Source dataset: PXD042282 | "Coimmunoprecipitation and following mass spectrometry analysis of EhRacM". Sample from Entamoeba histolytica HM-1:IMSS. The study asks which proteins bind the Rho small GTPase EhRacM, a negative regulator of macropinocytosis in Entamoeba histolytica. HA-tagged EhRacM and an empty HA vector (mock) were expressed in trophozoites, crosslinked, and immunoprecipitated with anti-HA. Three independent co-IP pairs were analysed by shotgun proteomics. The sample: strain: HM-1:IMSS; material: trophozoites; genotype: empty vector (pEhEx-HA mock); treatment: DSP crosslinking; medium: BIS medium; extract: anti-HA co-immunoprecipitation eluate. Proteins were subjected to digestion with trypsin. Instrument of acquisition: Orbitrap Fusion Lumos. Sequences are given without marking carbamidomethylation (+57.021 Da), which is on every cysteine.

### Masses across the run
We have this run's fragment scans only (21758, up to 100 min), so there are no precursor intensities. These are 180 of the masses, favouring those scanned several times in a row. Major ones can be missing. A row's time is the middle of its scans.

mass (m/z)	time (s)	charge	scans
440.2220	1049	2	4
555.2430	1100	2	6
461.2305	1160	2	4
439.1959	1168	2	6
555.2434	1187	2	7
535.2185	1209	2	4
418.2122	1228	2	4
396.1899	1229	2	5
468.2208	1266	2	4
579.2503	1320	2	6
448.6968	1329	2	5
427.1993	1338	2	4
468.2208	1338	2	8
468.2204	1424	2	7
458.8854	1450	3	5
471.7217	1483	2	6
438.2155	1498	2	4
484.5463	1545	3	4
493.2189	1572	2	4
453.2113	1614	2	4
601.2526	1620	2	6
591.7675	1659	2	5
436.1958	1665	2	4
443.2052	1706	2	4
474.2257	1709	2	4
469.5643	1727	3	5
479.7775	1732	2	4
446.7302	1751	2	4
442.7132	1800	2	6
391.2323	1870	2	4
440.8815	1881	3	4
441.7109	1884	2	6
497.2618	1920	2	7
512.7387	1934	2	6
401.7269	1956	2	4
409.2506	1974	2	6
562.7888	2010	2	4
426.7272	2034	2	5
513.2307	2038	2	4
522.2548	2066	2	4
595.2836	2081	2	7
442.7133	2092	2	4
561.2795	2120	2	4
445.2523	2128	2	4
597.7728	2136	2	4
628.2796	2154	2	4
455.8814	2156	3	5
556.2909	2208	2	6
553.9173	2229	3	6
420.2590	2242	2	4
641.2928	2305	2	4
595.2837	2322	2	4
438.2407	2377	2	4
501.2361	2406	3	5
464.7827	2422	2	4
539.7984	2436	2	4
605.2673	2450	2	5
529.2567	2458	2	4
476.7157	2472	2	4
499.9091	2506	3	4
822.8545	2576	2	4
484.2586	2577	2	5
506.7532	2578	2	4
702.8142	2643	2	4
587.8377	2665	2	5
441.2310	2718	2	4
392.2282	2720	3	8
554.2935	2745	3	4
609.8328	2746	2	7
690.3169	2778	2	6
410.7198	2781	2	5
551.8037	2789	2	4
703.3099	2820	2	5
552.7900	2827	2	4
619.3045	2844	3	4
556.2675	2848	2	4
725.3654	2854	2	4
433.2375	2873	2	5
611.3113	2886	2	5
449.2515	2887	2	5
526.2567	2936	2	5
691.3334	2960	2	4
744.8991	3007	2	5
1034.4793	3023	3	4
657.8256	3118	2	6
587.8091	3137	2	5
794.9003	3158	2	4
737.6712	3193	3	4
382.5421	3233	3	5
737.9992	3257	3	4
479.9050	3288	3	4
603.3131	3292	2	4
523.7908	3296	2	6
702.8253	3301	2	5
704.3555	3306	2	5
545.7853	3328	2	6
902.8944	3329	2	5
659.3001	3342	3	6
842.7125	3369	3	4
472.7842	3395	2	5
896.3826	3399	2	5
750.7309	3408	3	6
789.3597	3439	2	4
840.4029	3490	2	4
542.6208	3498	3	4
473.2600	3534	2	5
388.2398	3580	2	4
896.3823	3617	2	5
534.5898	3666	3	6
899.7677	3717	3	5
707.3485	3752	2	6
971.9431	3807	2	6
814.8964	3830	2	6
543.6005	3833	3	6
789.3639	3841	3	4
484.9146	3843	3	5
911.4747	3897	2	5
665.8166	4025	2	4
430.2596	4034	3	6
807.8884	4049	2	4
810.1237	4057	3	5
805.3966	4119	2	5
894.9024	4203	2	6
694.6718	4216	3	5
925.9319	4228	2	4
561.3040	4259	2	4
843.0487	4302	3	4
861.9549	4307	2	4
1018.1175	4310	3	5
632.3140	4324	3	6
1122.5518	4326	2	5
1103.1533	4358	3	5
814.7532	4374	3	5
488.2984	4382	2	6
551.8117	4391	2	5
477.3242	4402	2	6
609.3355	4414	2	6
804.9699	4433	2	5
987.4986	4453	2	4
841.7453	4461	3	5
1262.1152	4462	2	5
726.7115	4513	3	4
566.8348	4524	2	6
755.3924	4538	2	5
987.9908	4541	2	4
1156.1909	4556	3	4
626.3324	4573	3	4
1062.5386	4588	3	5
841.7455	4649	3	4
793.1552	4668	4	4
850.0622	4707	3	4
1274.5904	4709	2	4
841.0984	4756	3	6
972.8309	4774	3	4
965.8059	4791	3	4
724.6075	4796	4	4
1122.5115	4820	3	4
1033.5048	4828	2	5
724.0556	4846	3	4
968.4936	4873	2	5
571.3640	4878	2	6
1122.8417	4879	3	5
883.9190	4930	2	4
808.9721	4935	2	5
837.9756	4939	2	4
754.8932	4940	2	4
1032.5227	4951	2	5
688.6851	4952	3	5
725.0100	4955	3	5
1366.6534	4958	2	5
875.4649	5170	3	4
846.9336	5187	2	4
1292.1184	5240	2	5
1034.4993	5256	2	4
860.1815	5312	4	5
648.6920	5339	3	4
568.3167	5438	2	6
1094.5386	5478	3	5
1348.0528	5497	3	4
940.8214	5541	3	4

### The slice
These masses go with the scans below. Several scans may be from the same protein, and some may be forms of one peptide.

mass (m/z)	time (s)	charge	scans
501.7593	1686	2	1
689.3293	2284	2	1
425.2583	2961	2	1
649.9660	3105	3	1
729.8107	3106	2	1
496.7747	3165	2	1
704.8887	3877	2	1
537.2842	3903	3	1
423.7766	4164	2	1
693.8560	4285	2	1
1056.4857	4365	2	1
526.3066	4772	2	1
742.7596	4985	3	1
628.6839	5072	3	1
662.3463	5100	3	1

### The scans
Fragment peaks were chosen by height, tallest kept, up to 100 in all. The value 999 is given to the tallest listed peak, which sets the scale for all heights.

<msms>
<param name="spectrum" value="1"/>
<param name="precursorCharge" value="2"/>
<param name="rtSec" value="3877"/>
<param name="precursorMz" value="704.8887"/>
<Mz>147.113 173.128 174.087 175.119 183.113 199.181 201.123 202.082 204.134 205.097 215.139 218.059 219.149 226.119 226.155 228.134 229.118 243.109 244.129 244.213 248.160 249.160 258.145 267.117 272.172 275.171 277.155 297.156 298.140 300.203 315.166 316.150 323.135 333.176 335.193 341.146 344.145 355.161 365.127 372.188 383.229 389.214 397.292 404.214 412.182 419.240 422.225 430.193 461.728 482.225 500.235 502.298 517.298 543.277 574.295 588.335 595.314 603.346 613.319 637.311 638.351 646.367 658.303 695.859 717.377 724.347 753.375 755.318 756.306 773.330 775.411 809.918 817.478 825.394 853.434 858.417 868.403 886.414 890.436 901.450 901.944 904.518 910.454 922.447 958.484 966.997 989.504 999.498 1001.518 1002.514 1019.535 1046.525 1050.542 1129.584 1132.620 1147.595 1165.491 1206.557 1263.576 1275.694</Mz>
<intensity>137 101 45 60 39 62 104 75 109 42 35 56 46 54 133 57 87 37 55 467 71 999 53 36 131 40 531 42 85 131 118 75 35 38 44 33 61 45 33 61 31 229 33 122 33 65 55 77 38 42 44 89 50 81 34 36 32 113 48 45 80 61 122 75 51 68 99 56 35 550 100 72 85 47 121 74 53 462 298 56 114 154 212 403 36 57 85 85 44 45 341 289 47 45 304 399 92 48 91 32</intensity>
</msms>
Rank 1: YLIDSITTINQK, 99%
From: TLDc domain-containing protein (EHI_134660, C4M015)
Fragment annotation: y1 = 147.113 | y2 = 275.171 | y3 = 389.214 | y4 = 502.298 | y5 = 603.346 | y7 = 817.478 | y8 = 904.518 | y9 = 1019.535 | y10 = 1132.620 | b2 = 277.155 | y2-NH3 = 258.145 | y3-NH3 = 372.188 | y9-H2O = 1001.518 | y9-NH3 = 1002.514 | a2 = 249.160 | int(IDS-H2O) = 298.140 | int(IDS) = 316.150
Probable co-eluting peptide: FGCGVDENLFPR/2 at m/z 705.83, with y1 = 175.119 | b2 = 205.097 | y2 = 272.172 | b3 = 365.127 | y3 = 419.240 | y5 = 646.367 | y6 = 775.411 | y7 = 890.436 | y8 = 989.504 | y9 = 1046.525 | y10 = 1206.557 | y11 = 1263.576

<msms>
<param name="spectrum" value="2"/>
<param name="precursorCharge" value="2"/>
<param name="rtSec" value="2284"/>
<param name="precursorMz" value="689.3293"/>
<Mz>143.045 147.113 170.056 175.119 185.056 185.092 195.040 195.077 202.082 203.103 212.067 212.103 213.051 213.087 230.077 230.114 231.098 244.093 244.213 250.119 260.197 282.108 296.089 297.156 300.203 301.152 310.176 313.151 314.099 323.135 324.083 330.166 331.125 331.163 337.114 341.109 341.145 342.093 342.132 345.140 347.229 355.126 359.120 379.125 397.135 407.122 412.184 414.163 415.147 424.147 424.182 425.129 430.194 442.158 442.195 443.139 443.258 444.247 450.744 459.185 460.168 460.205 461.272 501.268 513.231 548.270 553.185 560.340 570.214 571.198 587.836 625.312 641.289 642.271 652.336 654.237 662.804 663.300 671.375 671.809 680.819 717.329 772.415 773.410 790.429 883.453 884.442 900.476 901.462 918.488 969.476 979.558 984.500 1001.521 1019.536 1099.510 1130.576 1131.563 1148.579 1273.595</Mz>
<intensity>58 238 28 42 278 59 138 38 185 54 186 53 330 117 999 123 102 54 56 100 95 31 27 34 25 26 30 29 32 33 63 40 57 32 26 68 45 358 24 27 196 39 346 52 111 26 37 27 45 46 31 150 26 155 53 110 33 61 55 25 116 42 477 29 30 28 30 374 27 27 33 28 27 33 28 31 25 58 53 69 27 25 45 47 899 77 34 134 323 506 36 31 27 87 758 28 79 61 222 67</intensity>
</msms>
Rank 1: DNETQTEVNSLK, 99%
From: TLDc domain-containing protein (EHI_134660, C4M015)
Fragment annotation: y1 = 147.113 | y2 = 260.197 | y3 = 347.229 | y4 = 461.272 | y5 = 560.340 | y7 = 790.429 | y8 = 918.488 | y9 = 1019.536 | y10 = 1148.579 | b2 = 230.077 | b3 = 359.120 | b4 = 460.168 | y4-H2O = 443.258 | y4-NH3 = 444.247 | y6-H2O = 671.375 | y7-H2O = 772.415 | y7-NH3 = 773.410 | y8-H2O = 900.476 | y8-NH3 = 901.462 | y8-H2O^2 = 450.744 | y9-H2O = 1001.521 | y9-H2O^2 = 501.268 | y10-H2O = 1130.576 | b2-H2O = 212.067 | b2-NH3 = 213.051 | b3-H2O = 341.109 | b3-NH3 = 342.093 | b4-H2O = 442.158 | b4-NH3 = 443.139 | b5-H2O = 570.214 | b5-NH3 = 571.198 | a2 = 202.082 | a3 = 331.125 | precursor-NH3^2 = 680.819 | int(ET-CO) = 203.103 | int(TQ-H2O) = 212.103 | int(ET-H2O) = 213.087 | int(TQ) = 230.114 | int(ET) = 231.098 | int(NE) = 244.093 | int(VNS) = 301.152 | int(TQT-H2O) = 313.151 | int(TEV) = 330.166 | int(TQT) = 331.163 | int(NET) = 345.140 | int(EVNS) = 430.194 | int(ETQT) = 460.205

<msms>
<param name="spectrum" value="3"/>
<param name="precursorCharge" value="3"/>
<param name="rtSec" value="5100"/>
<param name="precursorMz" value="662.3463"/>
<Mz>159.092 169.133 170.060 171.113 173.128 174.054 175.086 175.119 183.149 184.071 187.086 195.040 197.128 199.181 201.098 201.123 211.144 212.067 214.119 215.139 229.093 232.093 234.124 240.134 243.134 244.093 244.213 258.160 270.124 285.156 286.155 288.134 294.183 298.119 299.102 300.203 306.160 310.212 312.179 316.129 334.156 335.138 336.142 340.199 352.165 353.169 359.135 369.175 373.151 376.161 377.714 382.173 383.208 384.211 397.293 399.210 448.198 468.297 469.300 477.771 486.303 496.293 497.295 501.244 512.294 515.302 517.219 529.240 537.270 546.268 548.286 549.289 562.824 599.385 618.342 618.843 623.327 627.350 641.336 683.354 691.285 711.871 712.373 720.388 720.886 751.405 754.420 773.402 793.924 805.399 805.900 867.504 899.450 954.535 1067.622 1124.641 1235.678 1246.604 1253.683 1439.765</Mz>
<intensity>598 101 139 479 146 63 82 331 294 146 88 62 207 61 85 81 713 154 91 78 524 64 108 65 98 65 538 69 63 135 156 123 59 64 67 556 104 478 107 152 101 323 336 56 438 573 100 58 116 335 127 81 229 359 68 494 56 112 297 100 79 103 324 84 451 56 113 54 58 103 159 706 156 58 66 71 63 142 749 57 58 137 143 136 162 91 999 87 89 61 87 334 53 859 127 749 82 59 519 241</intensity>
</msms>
Rank 1: AVNNFWEGLSILEISHR, 99%
From: phosphoserine transaminase (EHI_026360, A0A8U0WQ20)
Fragment annotation: y1 = 175.119 | y2 = 312.179 | y3 = 399.210 | y4 = 512.294 | y5 = 641.336 | y6 = 754.420 | y6^2 = 377.714 | y7 = 867.504 | y8 = 954.535 | y8^2 = 477.771 | y9 = 1067.622 | y10 = 1124.641 | y10^2 = 562.824 | y11 = 1253.683 | y11^2 = 627.350 | y12 = 1439.765 | y12^2 = 720.388 | y13^2 = 793.924 | b2 = 171.113 | b3 = 285.156 | b5 = 546.268 | y5-H2O = 623.327 | y11-H2O = 1235.678 | y11-H2O^2 = 618.342 | y12-NH3^2 = 711.871 | y15-NH3^2 = 899.450 | b4-NH3 = 382.173 | b5-NH3 = 529.240 | int(LS-CO) = 173.128 | int(NN-CO) = 201.098 | int(LS) = 201.123 | int(VN) = 214.119 | int(LE-CO) = 215.139 | int(NN) = 229.093 | int(LE) = 243.134 | int(WE-CO) = 288.134 | int(WE-H2O) = 298.119 | int(FW-CO) = 306.160 | int(WE) = 316.129 | int(FW) = 334.156 | int(WEG) = 373.151 | int(NNF) = 376.161 | int(NFW) = 448.198 | int(ILEI) = 469.300 | immonium W = 159.092 | y11-H2O^2 13C = 618.843 | y12-NH3^2 13C = 712.373 | y12^2 13C = 720.886

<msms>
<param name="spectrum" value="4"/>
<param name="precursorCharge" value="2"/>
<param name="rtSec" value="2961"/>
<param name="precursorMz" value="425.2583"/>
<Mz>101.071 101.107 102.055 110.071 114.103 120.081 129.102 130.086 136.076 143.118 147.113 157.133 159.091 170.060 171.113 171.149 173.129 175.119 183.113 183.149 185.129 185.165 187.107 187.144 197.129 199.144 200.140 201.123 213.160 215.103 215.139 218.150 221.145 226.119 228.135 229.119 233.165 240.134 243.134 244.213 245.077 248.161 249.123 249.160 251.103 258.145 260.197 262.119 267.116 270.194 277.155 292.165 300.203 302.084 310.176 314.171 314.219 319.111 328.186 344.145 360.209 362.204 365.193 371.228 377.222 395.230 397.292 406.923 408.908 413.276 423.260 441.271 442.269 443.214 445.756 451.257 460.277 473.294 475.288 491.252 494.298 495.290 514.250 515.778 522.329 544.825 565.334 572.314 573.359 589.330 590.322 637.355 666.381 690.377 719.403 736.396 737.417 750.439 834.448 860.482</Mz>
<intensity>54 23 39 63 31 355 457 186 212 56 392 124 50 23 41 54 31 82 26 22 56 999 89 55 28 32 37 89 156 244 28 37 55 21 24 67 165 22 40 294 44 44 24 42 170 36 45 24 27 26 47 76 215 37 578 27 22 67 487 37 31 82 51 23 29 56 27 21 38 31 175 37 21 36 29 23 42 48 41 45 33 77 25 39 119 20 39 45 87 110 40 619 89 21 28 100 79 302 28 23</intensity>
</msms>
Rank 1: VIDVIYK, 95%
From: TLDc domain-containing protein (EHI_134660, C4M015)
Fragment annotation: y1 = 147.113 | y2 = 310.176 | y3 = 423.260 | y4 = 522.329 | y5 = 637.355 | y6 = 750.439 | b2 = 213.160 | b3 = 328.186 | y1-H2O = 129.102 | y1-NH3 = 130.086 | y2-H2O = 292.165 | a2 = 185.165 | int(DV-CO) = 187.107 | int(ID-CO) = 201.123 | int(DV) = 215.103 | int(ID) = 229.119 | int(IY-CO) = 249.160 | int(IY) = 277.155 | int(IDVI) = 441.271 | int(DVIY) = 491.252 | immonium K = 101.107 | immonium Y = 136.076
Probable co-eluting peptide: LFNLSQK/2 at m/z 425.25, with y3 = 362.204 | y4 = 475.288 | y5 = 589.330 | y6 = 736.396

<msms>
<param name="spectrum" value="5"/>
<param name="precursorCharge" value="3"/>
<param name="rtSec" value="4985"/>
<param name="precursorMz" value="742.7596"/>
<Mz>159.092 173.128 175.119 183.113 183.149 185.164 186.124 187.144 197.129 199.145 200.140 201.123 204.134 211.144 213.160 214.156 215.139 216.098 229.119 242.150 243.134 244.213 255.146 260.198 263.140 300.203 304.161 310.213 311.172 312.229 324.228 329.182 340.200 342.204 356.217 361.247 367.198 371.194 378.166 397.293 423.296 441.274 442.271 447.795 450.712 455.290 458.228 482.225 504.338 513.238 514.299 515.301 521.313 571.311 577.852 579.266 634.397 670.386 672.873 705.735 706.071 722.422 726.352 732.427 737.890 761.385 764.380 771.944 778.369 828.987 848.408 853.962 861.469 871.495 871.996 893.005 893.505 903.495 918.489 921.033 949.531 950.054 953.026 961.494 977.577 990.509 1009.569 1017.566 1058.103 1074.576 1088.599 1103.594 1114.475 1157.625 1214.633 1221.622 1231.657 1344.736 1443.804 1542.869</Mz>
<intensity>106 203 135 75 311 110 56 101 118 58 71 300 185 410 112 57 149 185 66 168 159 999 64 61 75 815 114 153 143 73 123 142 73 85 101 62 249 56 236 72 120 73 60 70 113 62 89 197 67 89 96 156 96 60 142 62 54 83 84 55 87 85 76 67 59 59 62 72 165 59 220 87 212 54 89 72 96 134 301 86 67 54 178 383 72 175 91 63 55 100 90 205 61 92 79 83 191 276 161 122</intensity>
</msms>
Rank 1: ISQLEIVVIQLEEENKTLK, 99%
From: TLDc domain-containing protein (EHI_134660, C4M015)
Fragment annotation: y2 = 260.198 | y3 = 361.247 | y6 = 732.427 | y7 = 861.469 | y8 = 990.509 | y9 = 1103.594 | y10 = 1231.657 | y11 = 1344.736 | y11^2 = 672.873 | y12 = 1443.804 | y13 = 1542.869 | y13^2 = 771.944 | y15^2 = 893.005 | b2 = 201.123 | b3 = 329.182 | b4 = 442.271 | b5 = 571.311 | y10-NH3 = 1214.633 | b2-H2O = 183.113 | b3-H2O = 311.172 | a2 = 173.128 | int(IVV) = 312.229 | int(EIV) = 342.204 | int(LEI) = 356.217 | int(QLE) = 371.194 | int(EIVV) = 441.274 | int(LEIV) = 455.290 | int(SQLE) = 458.228 | y15^2 13C = 893.505

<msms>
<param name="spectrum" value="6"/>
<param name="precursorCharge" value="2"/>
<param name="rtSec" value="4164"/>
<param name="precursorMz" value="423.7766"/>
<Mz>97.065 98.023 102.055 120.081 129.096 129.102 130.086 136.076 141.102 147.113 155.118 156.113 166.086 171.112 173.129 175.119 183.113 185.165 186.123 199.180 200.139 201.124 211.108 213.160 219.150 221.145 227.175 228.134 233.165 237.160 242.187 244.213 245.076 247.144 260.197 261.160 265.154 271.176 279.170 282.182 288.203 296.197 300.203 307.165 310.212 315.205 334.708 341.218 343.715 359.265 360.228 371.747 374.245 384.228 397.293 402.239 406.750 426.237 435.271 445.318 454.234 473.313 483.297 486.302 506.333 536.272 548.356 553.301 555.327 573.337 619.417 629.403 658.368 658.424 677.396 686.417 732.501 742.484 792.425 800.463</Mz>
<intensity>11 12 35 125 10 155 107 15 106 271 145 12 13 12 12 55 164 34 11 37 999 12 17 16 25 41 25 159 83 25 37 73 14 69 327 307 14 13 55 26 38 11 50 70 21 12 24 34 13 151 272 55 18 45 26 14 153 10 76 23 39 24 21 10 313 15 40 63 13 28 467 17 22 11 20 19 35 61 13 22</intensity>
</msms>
Rank 1: NILFVIK, 99%
From: TLDc domain-containing protein (EHI_134660, C4M015)
Fragment annotation: y1 = 147.113 | y2 = 260.197 | y3 = 359.265 | y4 = 506.333 | y5 = 619.417 | y5^2 = 310.212 | y6 = 732.501 | b2 = 228.134 | b3 = 341.218 | y1-H2O = 129.102 | y1-NH3 = 130.086 | y2-H2O = 242.187 | b2-NH3 = 211.108 | a2 = 200.139 | int(VI-CO) = 185.165 | int(IL-CO) = 199.180 | int(VI) = 213.160 | int(FV-CO) = 219.150 | int(IL) = 227.175 | int(LF-CO) = 233.165 | int(FV) = 247.144 | int(LF) = 261.160 | int(LFV) = 360.228 | int(ILF) = 374.245 | int(ILFV) = 473.313 | immonium F = 120.081

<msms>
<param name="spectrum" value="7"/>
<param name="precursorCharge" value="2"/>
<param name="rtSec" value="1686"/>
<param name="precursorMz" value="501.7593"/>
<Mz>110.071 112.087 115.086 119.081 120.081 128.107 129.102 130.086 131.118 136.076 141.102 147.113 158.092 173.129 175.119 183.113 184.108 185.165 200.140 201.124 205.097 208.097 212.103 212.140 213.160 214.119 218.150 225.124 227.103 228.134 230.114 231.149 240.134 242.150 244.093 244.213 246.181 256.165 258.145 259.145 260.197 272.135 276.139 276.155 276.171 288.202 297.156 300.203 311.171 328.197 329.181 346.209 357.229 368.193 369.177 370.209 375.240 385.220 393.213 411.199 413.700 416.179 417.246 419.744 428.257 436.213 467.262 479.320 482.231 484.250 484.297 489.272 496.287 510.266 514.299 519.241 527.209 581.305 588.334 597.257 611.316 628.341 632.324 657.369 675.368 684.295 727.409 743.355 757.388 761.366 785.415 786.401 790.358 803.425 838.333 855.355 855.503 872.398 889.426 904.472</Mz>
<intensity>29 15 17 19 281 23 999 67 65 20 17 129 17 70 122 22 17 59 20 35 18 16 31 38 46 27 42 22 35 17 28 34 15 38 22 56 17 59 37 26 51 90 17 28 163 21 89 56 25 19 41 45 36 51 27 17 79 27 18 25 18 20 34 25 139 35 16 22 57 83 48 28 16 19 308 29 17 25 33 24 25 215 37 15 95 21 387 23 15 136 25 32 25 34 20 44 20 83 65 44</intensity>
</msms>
Rank 1: IQELNEEK, 90%
From: phosphoserine transaminase (EHI_026360, A0A8U0WQ20)
Fragment annotation: y1 = 147.113 | y2 = 276.155 | y4 = 519.241 | y5 = 632.324 | y6 = 761.366 | y7 = 889.426 | b2 = 242.150 | y1-H2O = 129.102 | y1-NH3 = 130.086 | y2-H2O = 258.145 | y6-H2O = 743.355 | y7-NH3 = 872.398 | y7-H2O^2 = 436.213 | b2-NH3 = 225.124
Probable co-eluting peptide: FKVNPAQAK/2 at m/z 501.79, with y2 = 218.150 | b2 = 276.171 | y3 = 346.209 | b3 = 375.240 | y4 = 417.246 | y5 = 514.299 | y6 = 628.341 | b6 = 657.369 | y7 = 727.409 | y8 = 855.503

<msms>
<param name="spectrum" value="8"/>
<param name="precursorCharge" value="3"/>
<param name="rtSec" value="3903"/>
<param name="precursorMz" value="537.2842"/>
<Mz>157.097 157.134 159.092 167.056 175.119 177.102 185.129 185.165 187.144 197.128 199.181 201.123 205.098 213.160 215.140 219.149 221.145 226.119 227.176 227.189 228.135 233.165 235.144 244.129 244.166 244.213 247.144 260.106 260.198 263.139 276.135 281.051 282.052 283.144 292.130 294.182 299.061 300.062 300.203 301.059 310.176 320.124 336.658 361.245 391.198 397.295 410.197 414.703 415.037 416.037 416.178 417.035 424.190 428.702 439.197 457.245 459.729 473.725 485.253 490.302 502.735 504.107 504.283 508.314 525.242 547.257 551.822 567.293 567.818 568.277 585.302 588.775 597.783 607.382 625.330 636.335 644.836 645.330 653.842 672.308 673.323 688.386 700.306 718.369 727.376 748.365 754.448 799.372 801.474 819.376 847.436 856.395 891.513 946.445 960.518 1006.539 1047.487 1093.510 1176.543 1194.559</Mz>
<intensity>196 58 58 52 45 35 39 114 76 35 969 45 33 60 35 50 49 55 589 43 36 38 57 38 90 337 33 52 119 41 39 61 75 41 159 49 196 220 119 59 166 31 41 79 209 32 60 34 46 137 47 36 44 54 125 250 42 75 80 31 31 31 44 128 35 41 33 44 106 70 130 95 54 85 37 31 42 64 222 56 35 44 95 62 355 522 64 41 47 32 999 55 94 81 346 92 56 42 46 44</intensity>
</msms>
Rank 1: GVFGDKDHFVFTIK, 99%
From: TLDc domain-containing protein (EHI_134660, C4M015)
Fragment annotation: y2 = 260.198 | y3 = 361.245 | y4 = 508.314 | y5 = 607.382 | y6 = 754.448 | y7 = 891.513 | y8 = 1006.539 | y9^2 = 567.818 | y10^2 = 625.330 | y11^2 = 653.842 | y12^2 = 727.376 | y12^3 = 485.253 | b2 = 157.097 | b8 = 856.395 | b8^2 = 428.702 | y4-H2O = 490.302 | y11-H2O^2 = 644.836 | y11-NH3^2 = 645.330 | y12-H2O^2 = 718.369
Probable co-eluting peptide: ILVYQFYK/2 at m/z 537.30, with b2 = 227.176 | y2 = 310.176 | y3 = 457.245 | y4 = 585.302 | y5 = 748.365 | y6 = 847.436 | y7 = 960.518

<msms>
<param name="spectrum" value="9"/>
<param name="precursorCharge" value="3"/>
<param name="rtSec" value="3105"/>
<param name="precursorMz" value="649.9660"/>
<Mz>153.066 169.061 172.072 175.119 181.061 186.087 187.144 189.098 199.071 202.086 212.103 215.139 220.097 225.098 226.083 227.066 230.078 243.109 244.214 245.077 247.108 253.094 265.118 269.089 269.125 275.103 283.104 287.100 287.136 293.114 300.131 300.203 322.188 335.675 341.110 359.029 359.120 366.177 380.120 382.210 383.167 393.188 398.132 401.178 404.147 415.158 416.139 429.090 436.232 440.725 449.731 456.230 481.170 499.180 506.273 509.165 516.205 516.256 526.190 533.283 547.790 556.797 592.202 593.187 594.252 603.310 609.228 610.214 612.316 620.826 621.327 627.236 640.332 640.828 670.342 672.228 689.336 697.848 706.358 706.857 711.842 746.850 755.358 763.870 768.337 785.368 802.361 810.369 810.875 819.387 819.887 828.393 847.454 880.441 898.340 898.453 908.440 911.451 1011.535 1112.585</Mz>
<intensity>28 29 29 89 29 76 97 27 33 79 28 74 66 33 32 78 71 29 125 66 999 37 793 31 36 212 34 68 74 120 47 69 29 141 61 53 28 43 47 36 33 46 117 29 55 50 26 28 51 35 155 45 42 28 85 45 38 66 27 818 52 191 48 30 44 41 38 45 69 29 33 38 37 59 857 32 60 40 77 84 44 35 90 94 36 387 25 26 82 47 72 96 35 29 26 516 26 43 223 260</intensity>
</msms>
Rank 1: EYEDNGQTIIDHPNFR, 99%
From: TLDc domain-containing protein (EHI_134660, C4M015)
Fragment annotation: y1 = 175.119 | y2 = 322.188 | y3 = 436.232 | y4 = 533.283 | y5 = 670.342 | y5^2 = 335.675 | y6 = 785.368 | y6^2 = 393.188 | y7 = 898.453 | y7^2 = 449.731 | y8 = 1011.535 | y8^2 = 506.273 | y9 = 1112.585 | y9^2 = 556.797 | y10^2 = 620.826 | y12^2 = 706.358 | y13^2 = 763.870 | y14^2 = 828.393 | b2 = 293.114 | y4-NH3 = 516.256 | y6-NH3 = 768.337 | y7-H2O = 880.441 | y7-H2O^2 = 440.725 | y9-H2O^2 = 547.790 | y10-NH3^2 = 612.316 | y11-H2O^2 = 640.332 | y11-NH3^2 = 640.828 | y12-NH3^2 = 697.848 | y13-NH3^2 = 755.358 | y14-H2O^2 = 819.387 | y14-NH3^2 = 819.887 | b2-H2O = 275.103 | b3-H2O = 404.147 | a2 = 265.118 | int(NG) = 172.072 | int(GQ) = 186.087 | int(TI-CO) = 187.144 | int(PN) = 212.103 | int(TI) = 215.139 | int(DH-CO) = 225.098 | int(ED-H2O) = 227.066 | int(DN) = 230.078 | int(ED) = 245.077 | int(DH) = 253.094 | int(GQT-H2O) = 269.125 | int(DNG) = 287.100 | int(GQT) = 287.136 | int(NGQ) = 300.131 | int(EDN-H2O) = 341.110 | int(EDN) = 359.120 | int(IDH) = 366.177 | int(NGQT) = 401.178 | int(DNGQ) = 415.158 | int(EDNG) = 416.139 | y10^2 13C = 621.327 | y12^2 13C = 706.857

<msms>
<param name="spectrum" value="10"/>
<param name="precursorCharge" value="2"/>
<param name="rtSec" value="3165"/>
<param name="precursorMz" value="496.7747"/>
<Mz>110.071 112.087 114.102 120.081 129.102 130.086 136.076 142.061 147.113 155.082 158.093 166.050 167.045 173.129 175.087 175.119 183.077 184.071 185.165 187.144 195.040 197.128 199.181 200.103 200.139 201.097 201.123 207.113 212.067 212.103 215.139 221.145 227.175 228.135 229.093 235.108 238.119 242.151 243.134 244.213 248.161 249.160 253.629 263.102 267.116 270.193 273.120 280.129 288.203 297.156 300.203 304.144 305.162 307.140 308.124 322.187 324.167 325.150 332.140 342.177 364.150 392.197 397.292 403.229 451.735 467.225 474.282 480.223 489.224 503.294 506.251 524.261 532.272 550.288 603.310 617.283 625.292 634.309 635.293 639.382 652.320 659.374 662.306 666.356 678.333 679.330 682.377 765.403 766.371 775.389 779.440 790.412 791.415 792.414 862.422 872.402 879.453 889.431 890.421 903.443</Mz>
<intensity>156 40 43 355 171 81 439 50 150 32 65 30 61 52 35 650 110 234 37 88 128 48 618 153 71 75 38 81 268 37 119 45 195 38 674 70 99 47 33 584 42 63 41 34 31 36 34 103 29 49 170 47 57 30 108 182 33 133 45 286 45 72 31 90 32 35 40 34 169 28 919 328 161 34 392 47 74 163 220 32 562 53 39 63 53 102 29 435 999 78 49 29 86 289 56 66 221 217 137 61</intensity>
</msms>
Rank 1: LLYAEIDR, 95%
From: phosphoserine transaminase (EHI_026360, A0A8U0WQ20)
Fragment annotation: y1 = 175.119 | y3 = 403.229 | y4 = 532.272 | y5 = 603.310 | y6 = 766.371 | y7 = 879.453 | b2 = 227.175 | y1-NH3 = 158.093 | y2-NH3 = 273.120 | a2 = 199.181 | int(YAE) = 364.150 | immonium R-NH3 = 112.087 | immonium Y = 136.076

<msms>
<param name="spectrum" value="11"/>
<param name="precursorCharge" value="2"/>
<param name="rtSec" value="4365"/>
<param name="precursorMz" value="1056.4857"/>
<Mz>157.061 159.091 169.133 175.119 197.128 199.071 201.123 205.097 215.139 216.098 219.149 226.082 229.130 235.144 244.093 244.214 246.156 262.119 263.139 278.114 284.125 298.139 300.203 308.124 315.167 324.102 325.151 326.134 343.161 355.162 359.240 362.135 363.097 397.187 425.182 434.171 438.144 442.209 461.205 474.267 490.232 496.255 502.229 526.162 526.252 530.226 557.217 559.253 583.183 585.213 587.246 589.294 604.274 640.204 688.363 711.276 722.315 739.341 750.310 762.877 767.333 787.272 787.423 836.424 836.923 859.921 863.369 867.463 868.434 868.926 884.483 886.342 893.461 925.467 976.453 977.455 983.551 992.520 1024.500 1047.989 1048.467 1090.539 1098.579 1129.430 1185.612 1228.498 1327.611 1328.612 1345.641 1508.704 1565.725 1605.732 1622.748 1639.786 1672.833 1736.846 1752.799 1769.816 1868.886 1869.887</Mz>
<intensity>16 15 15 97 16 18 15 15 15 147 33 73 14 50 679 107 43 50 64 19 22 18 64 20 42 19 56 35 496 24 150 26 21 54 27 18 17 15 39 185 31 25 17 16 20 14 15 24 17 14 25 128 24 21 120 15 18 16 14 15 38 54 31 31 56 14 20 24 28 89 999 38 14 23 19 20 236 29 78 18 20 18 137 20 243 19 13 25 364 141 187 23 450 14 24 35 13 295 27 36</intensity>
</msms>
Rank 1: NEVFGGYCSDVPVVDDIAR, 99%
From: TLDc domain-containing protein (EHI_134660, C4M015)
Fragment annotation: y1 = 175.119 | y2 = 246.156 | y3 = 359.240 | y4 = 474.267 | y5 = 589.294 | y6 = 688.363 | y8 = 884.483 | y9 = 983.551 | y10 = 1098.579 | y11 = 1185.612 | y12 = 1345.641 | y13 = 1508.704 | y14 = 1565.725 | y15 = 1622.748 | y16 = 1769.816 | y17 = 1868.886 | b2 = 244.093 | b3 = 343.161 | b4 = 490.232 | b6 = 604.274 | b7 = 767.333 | b10 = 1129.430 | b11 = 1228.498 | y2-NH3 = 229.130 | y8-NH3 = 867.463 | y12-NH3 = 1328.612 | y15-NH3 = 1605.732 | y16-NH3 = 1752.799 | b2-H2O = 226.082 | b3-H2O = 325.151 | b3-NH3 = 326.134 | b5-NH3 = 530.226 | b6-NH3 = 587.246 | b7-NH3 = 750.310 | a2 = 216.098 | a3 = 315.167 | a7 = 739.341 | int(VP-CO) = 169.133 | int(VP) = 197.128 | int(FG) = 205.097 | int(FGG) = 262.119 | int(GGY) = 278.114 | int(YC) = 324.102 | int(CSD) = 363.097 | int(FGGY) = 425.182 | int(GGYC) = 438.144 | int(YCSD) = 526.162 | int(PVVDD) = 526.252 | y17 13C = 1869.887

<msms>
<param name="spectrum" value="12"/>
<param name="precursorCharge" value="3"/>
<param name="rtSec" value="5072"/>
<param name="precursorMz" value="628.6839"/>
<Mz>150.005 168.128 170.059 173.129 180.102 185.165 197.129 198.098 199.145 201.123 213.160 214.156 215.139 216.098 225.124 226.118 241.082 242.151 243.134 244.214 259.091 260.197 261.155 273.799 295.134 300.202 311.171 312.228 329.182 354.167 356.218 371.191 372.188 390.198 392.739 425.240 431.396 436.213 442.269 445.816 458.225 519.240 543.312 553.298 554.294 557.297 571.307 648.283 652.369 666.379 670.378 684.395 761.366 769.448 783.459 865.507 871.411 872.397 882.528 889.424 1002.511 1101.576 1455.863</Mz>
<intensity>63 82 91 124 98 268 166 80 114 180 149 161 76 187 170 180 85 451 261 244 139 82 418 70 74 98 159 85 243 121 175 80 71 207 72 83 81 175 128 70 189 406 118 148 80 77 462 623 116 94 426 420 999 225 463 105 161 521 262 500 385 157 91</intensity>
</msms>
Relative to scan 5, the neutral mass is about 342.23 Da lighter. Recurring here: that scan's b2, b3, b4 and b5. Shifted by that mass: that scan's y6 to 390.198 (y3 here), y7 to 519.240 (y4 here), y8 to 648.283 (y5 here), y9 to 761.366 (y6 here), y10 to 889.424 (y7 here).
Rank 1: ISQLEIVVIQLEEENK, 99%
From: TLDc domain-containing protein (EHI_134660, C4M015)
Fragment annotation: y2 = 261.155 | y3 = 390.198 | y4 = 519.240 | y5 = 648.283 | y6 = 761.366 | y7 = 889.424 | y8 = 1002.511 | y9 = 1101.576 | b2 = 201.123 | b3 = 329.182 | b4 = 442.269 | b5 = 571.307 | b6 = 684.395 | b7 = 783.459 | b8 = 882.528 | y3-H2O = 372.188 | y7-H2O = 871.411 | y7-NH3 = 872.397 | y7-H2O^2 = 436.213 | b3-H2O = 311.171 | b4-NH3 = 425.240 | b5-H2O = 553.298 | b6-H2O = 666.379 | b8-NH3 = 865.507 | a2 = 173.129 | a5 = 543.312 | int(IV-CO) = 185.165 | int(VV) = 199.145 | int(IV) = 213.160 | int(QL-CO) = 214.156 | int(LE-CO) = 215.139 | int(SQ) = 216.098 | int(LE-H2O) = 225.124 | int(EE-H2O) = 241.082 | int(QL) = 242.151 | int(LE) = 243.134 | int(EE) = 259.091 | int(IVV) = 312.228 | int(LEI) = 356.218 | int(QLE) = 371.191 | int(SQLE) = 458.225

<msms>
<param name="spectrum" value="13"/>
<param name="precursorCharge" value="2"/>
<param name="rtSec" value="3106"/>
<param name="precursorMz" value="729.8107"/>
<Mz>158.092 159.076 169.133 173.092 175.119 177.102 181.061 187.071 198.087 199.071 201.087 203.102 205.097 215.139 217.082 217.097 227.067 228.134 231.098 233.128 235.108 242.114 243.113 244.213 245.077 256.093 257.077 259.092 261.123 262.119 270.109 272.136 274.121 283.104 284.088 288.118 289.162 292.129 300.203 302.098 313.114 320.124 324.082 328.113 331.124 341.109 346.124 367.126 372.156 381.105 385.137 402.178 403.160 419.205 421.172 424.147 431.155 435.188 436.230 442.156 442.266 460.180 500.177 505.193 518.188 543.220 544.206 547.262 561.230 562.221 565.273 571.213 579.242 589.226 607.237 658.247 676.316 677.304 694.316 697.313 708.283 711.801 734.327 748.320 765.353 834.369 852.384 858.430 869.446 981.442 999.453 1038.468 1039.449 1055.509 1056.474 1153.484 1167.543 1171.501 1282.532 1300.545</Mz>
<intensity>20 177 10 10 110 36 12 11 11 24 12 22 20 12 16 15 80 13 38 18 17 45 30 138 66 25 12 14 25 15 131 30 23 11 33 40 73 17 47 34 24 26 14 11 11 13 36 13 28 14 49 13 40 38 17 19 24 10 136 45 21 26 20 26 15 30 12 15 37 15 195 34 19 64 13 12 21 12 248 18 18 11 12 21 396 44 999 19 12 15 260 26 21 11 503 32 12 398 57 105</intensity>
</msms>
Rank 1: GTEDGFSAEEFNR, 99%
From: TLDc domain-containing protein (EHI_134660, C4M015)
Fragment annotation: y1 = 175.119 | y2 = 289.162 | y3 = 436.230 | y4 = 565.273 | y5 = 694.316 | y6 = 765.353 | y7 = 852.384 | y8 = 999.453 | y9 = 1056.474 | y10 = 1171.501 | y11 = 1300.545 | b2 = 159.076 | b3 = 288.118 | b6 = 607.237 | y1-NH3 = 158.092 | y2-NH3 = 272.136 | y3-NH3 = 419.205 | y4-H2O = 547.262 | y6-NH3 = 748.320 | y7-H2O = 834.369 | y8-H2O = 981.442 | y9-H2O = 1038.468 | y9-NH3 = 1039.449 | y10-H2O = 1153.484 | y11-H2O = 1282.532 | b3-H2O = 270.109 | b4-H2O = 385.137 | b5-H2O = 442.156 | b6-H2O = 589.226 | a6 = 579.242 | int(AE-CO) = 173.092 | int(GF-CO) = 177.102 | int(AE) = 201.087 | int(TE-CO) = 203.102 | int(GF) = 205.097 | int(ED-CO) = 217.082 | int(FS-H2O) = 217.097 | int(ED-H2O) = 227.067 | int(TE) = 231.098 | int(FS) = 235.108 | int(ED) = 245.077 | int(EE) = 259.092 | int(FN) = 262.119 | int(GFS-H2O) = 274.121 | int(EDG-H2O) = 284.088 | int(GFS) = 292.129 | int(EDG) = 302.098 | int(DGF) = 320.124 | int(TED-H2O) = 328.113 | int(TED) = 346.124 | int(FSAE) = 435.188

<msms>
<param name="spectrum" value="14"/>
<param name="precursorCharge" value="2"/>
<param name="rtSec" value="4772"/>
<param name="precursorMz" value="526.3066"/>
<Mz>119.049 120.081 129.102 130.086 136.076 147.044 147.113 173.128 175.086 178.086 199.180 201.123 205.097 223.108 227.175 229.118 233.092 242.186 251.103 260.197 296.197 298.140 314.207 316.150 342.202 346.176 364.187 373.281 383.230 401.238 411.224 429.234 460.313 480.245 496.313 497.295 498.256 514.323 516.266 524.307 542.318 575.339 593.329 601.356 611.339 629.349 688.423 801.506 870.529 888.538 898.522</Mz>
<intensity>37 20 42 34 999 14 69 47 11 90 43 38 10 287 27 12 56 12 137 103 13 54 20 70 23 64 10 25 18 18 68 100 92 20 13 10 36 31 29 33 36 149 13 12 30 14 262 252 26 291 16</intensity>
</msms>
Rank 1: YSLLDSILK, 99%
From: TLDc domain-containing protein (EHI_134660, C4M015)
Fragment annotation: y1 = 147.113 | y2 = 260.197 | y3 = 373.281 | y4 = 460.313 | y5 = 575.339 | y6 = 688.423 | y7 = 801.506 | y8 = 888.538 | b2 = 251.103 | b3 = 364.187 | y1-H2O = 129.102 | y1-NH3 = 130.086 | y2-H2O = 242.186 | y8-H2O = 870.529 | b2-H2O = 233.092 | b3-H2O = 346.176 | a2 = 223.108 | int(SL-CO) = 173.128 | int(LL-CO) = 199.180 | int(SL) = 201.123 | int(LL) = 227.175 | int(LD) = 229.118 | int(SLL-H2O) = 296.197 | int(LDS-H2O) = 298.140 | int(SLL) = 314.207 | int(LDS) = 316.150 | int(LLD) = 342.202 | int(SLLD) = 429.234 | immonium Y = 136.076

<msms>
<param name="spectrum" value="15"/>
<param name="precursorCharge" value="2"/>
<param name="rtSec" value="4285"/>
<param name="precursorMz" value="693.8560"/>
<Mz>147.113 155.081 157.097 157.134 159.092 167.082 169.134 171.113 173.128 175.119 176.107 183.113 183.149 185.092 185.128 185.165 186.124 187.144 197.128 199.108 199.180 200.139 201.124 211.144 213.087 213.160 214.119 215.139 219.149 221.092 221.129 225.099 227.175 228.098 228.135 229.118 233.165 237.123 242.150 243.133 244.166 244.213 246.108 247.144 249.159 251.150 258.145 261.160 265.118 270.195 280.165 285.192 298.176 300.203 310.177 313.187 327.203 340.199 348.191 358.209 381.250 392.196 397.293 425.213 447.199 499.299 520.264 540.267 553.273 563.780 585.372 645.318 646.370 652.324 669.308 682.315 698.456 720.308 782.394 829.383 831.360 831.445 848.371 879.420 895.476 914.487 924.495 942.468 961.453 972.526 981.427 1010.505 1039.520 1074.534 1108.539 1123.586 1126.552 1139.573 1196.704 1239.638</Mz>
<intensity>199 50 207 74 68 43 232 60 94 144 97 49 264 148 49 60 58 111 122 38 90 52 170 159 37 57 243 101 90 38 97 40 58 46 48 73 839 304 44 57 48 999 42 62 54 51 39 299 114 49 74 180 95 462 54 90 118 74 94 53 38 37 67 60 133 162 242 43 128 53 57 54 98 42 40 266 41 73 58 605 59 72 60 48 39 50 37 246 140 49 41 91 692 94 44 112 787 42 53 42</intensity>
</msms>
Rank 1: FISPLFEQYSR, 99%
From: Thioredoxin (EHI_053840, C4MBD8)
Fragment annotation: y1 = 175.119 | y3 = 425.213 | y4 = 553.273 | y5 = 682.315 | y6 = 829.383 | y7 = 942.468 | y8 = 1039.520 | y8^2 = 520.264 | y9 = 1126.552 | y9^2 = 563.780 | y10 = 1239.638 | b2 = 261.160 | b3 = 348.191 | b9-NH3 = 1108.539 | a2 = 233.165 | int(ISP-H2O) = 280.165 | int(ISP) = 298.176
Probable co-eluting peptide: SGTLEINELM[Oxidation]M[Oxidation]GQFPGGIR/3 at m/z 694.67, with b3 = 246.108 | y5 = 499.299 | y6 = 646.370 | y8 = 831.445

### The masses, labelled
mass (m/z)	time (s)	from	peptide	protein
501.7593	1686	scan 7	IQELNEEK	phosphoserine transaminase (A0A8U0WQ20)
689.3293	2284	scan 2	DNETQTEVNSLK	TLDc domain-containing protein (C4M015)
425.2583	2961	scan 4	VIDVIYK	TLDc domain-containing protein (C4M015)
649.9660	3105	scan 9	EYEDNGQTIIDHPNFR	TLDc domain-containing protein (C4M015)
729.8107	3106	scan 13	GTEDGFSAEEFNR	TLDc domain-containing protein (C4M015)
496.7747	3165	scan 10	LLYAEIDR	phosphoserine transaminase (A0A8U0WQ20)
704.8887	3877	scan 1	YLIDSITTINQK	TLDc domain-containing protein (C4M015)
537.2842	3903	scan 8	GVFGDKDHFVFTIK	TLDc domain-containing protein (C4M015)
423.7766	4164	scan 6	NILFVIK	TLDc domain-containing protein (C4M015)
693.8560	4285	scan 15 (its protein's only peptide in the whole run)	FISPLFEQYSR	Thioredoxin (C4MBD8) (rests on one peptide)
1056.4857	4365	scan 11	NEVFGGYCSDVPVVDDIAR	TLDc domain-containing protein (C4M015)
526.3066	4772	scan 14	YSLLDSILK	TLDc domain-containing protein (C4M015)
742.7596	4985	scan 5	ISQLEIVVIQLEEENKTLK	TLDc domain-containing protein (C4M015)
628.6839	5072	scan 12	ISQLEIVVIQLEEENK	TLDc domain-containing protein (C4M015)
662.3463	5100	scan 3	AVNNFWEGLSILEISHR	phosphoserine transaminase (A0A8U0WQ20)

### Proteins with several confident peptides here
- Scans 1, 2, 4, 5, 6, 8, 9, 11, 12, 13 and 14: 11 peptides of TLDc domain-containing protein (EHI_134660, C4M015). These scans cover residues 28-51, 54-72, 93-101, 211-230, 237-243, 247-279 and 334-349 of its 359 residues.
- Scans 3, 7 and 10: 3 peptides of phosphoserine transaminase (EHI_026360, A0A8U0WQ20). These scans cover residues 27-43, 258-265 and 268-275 of its 358 residues.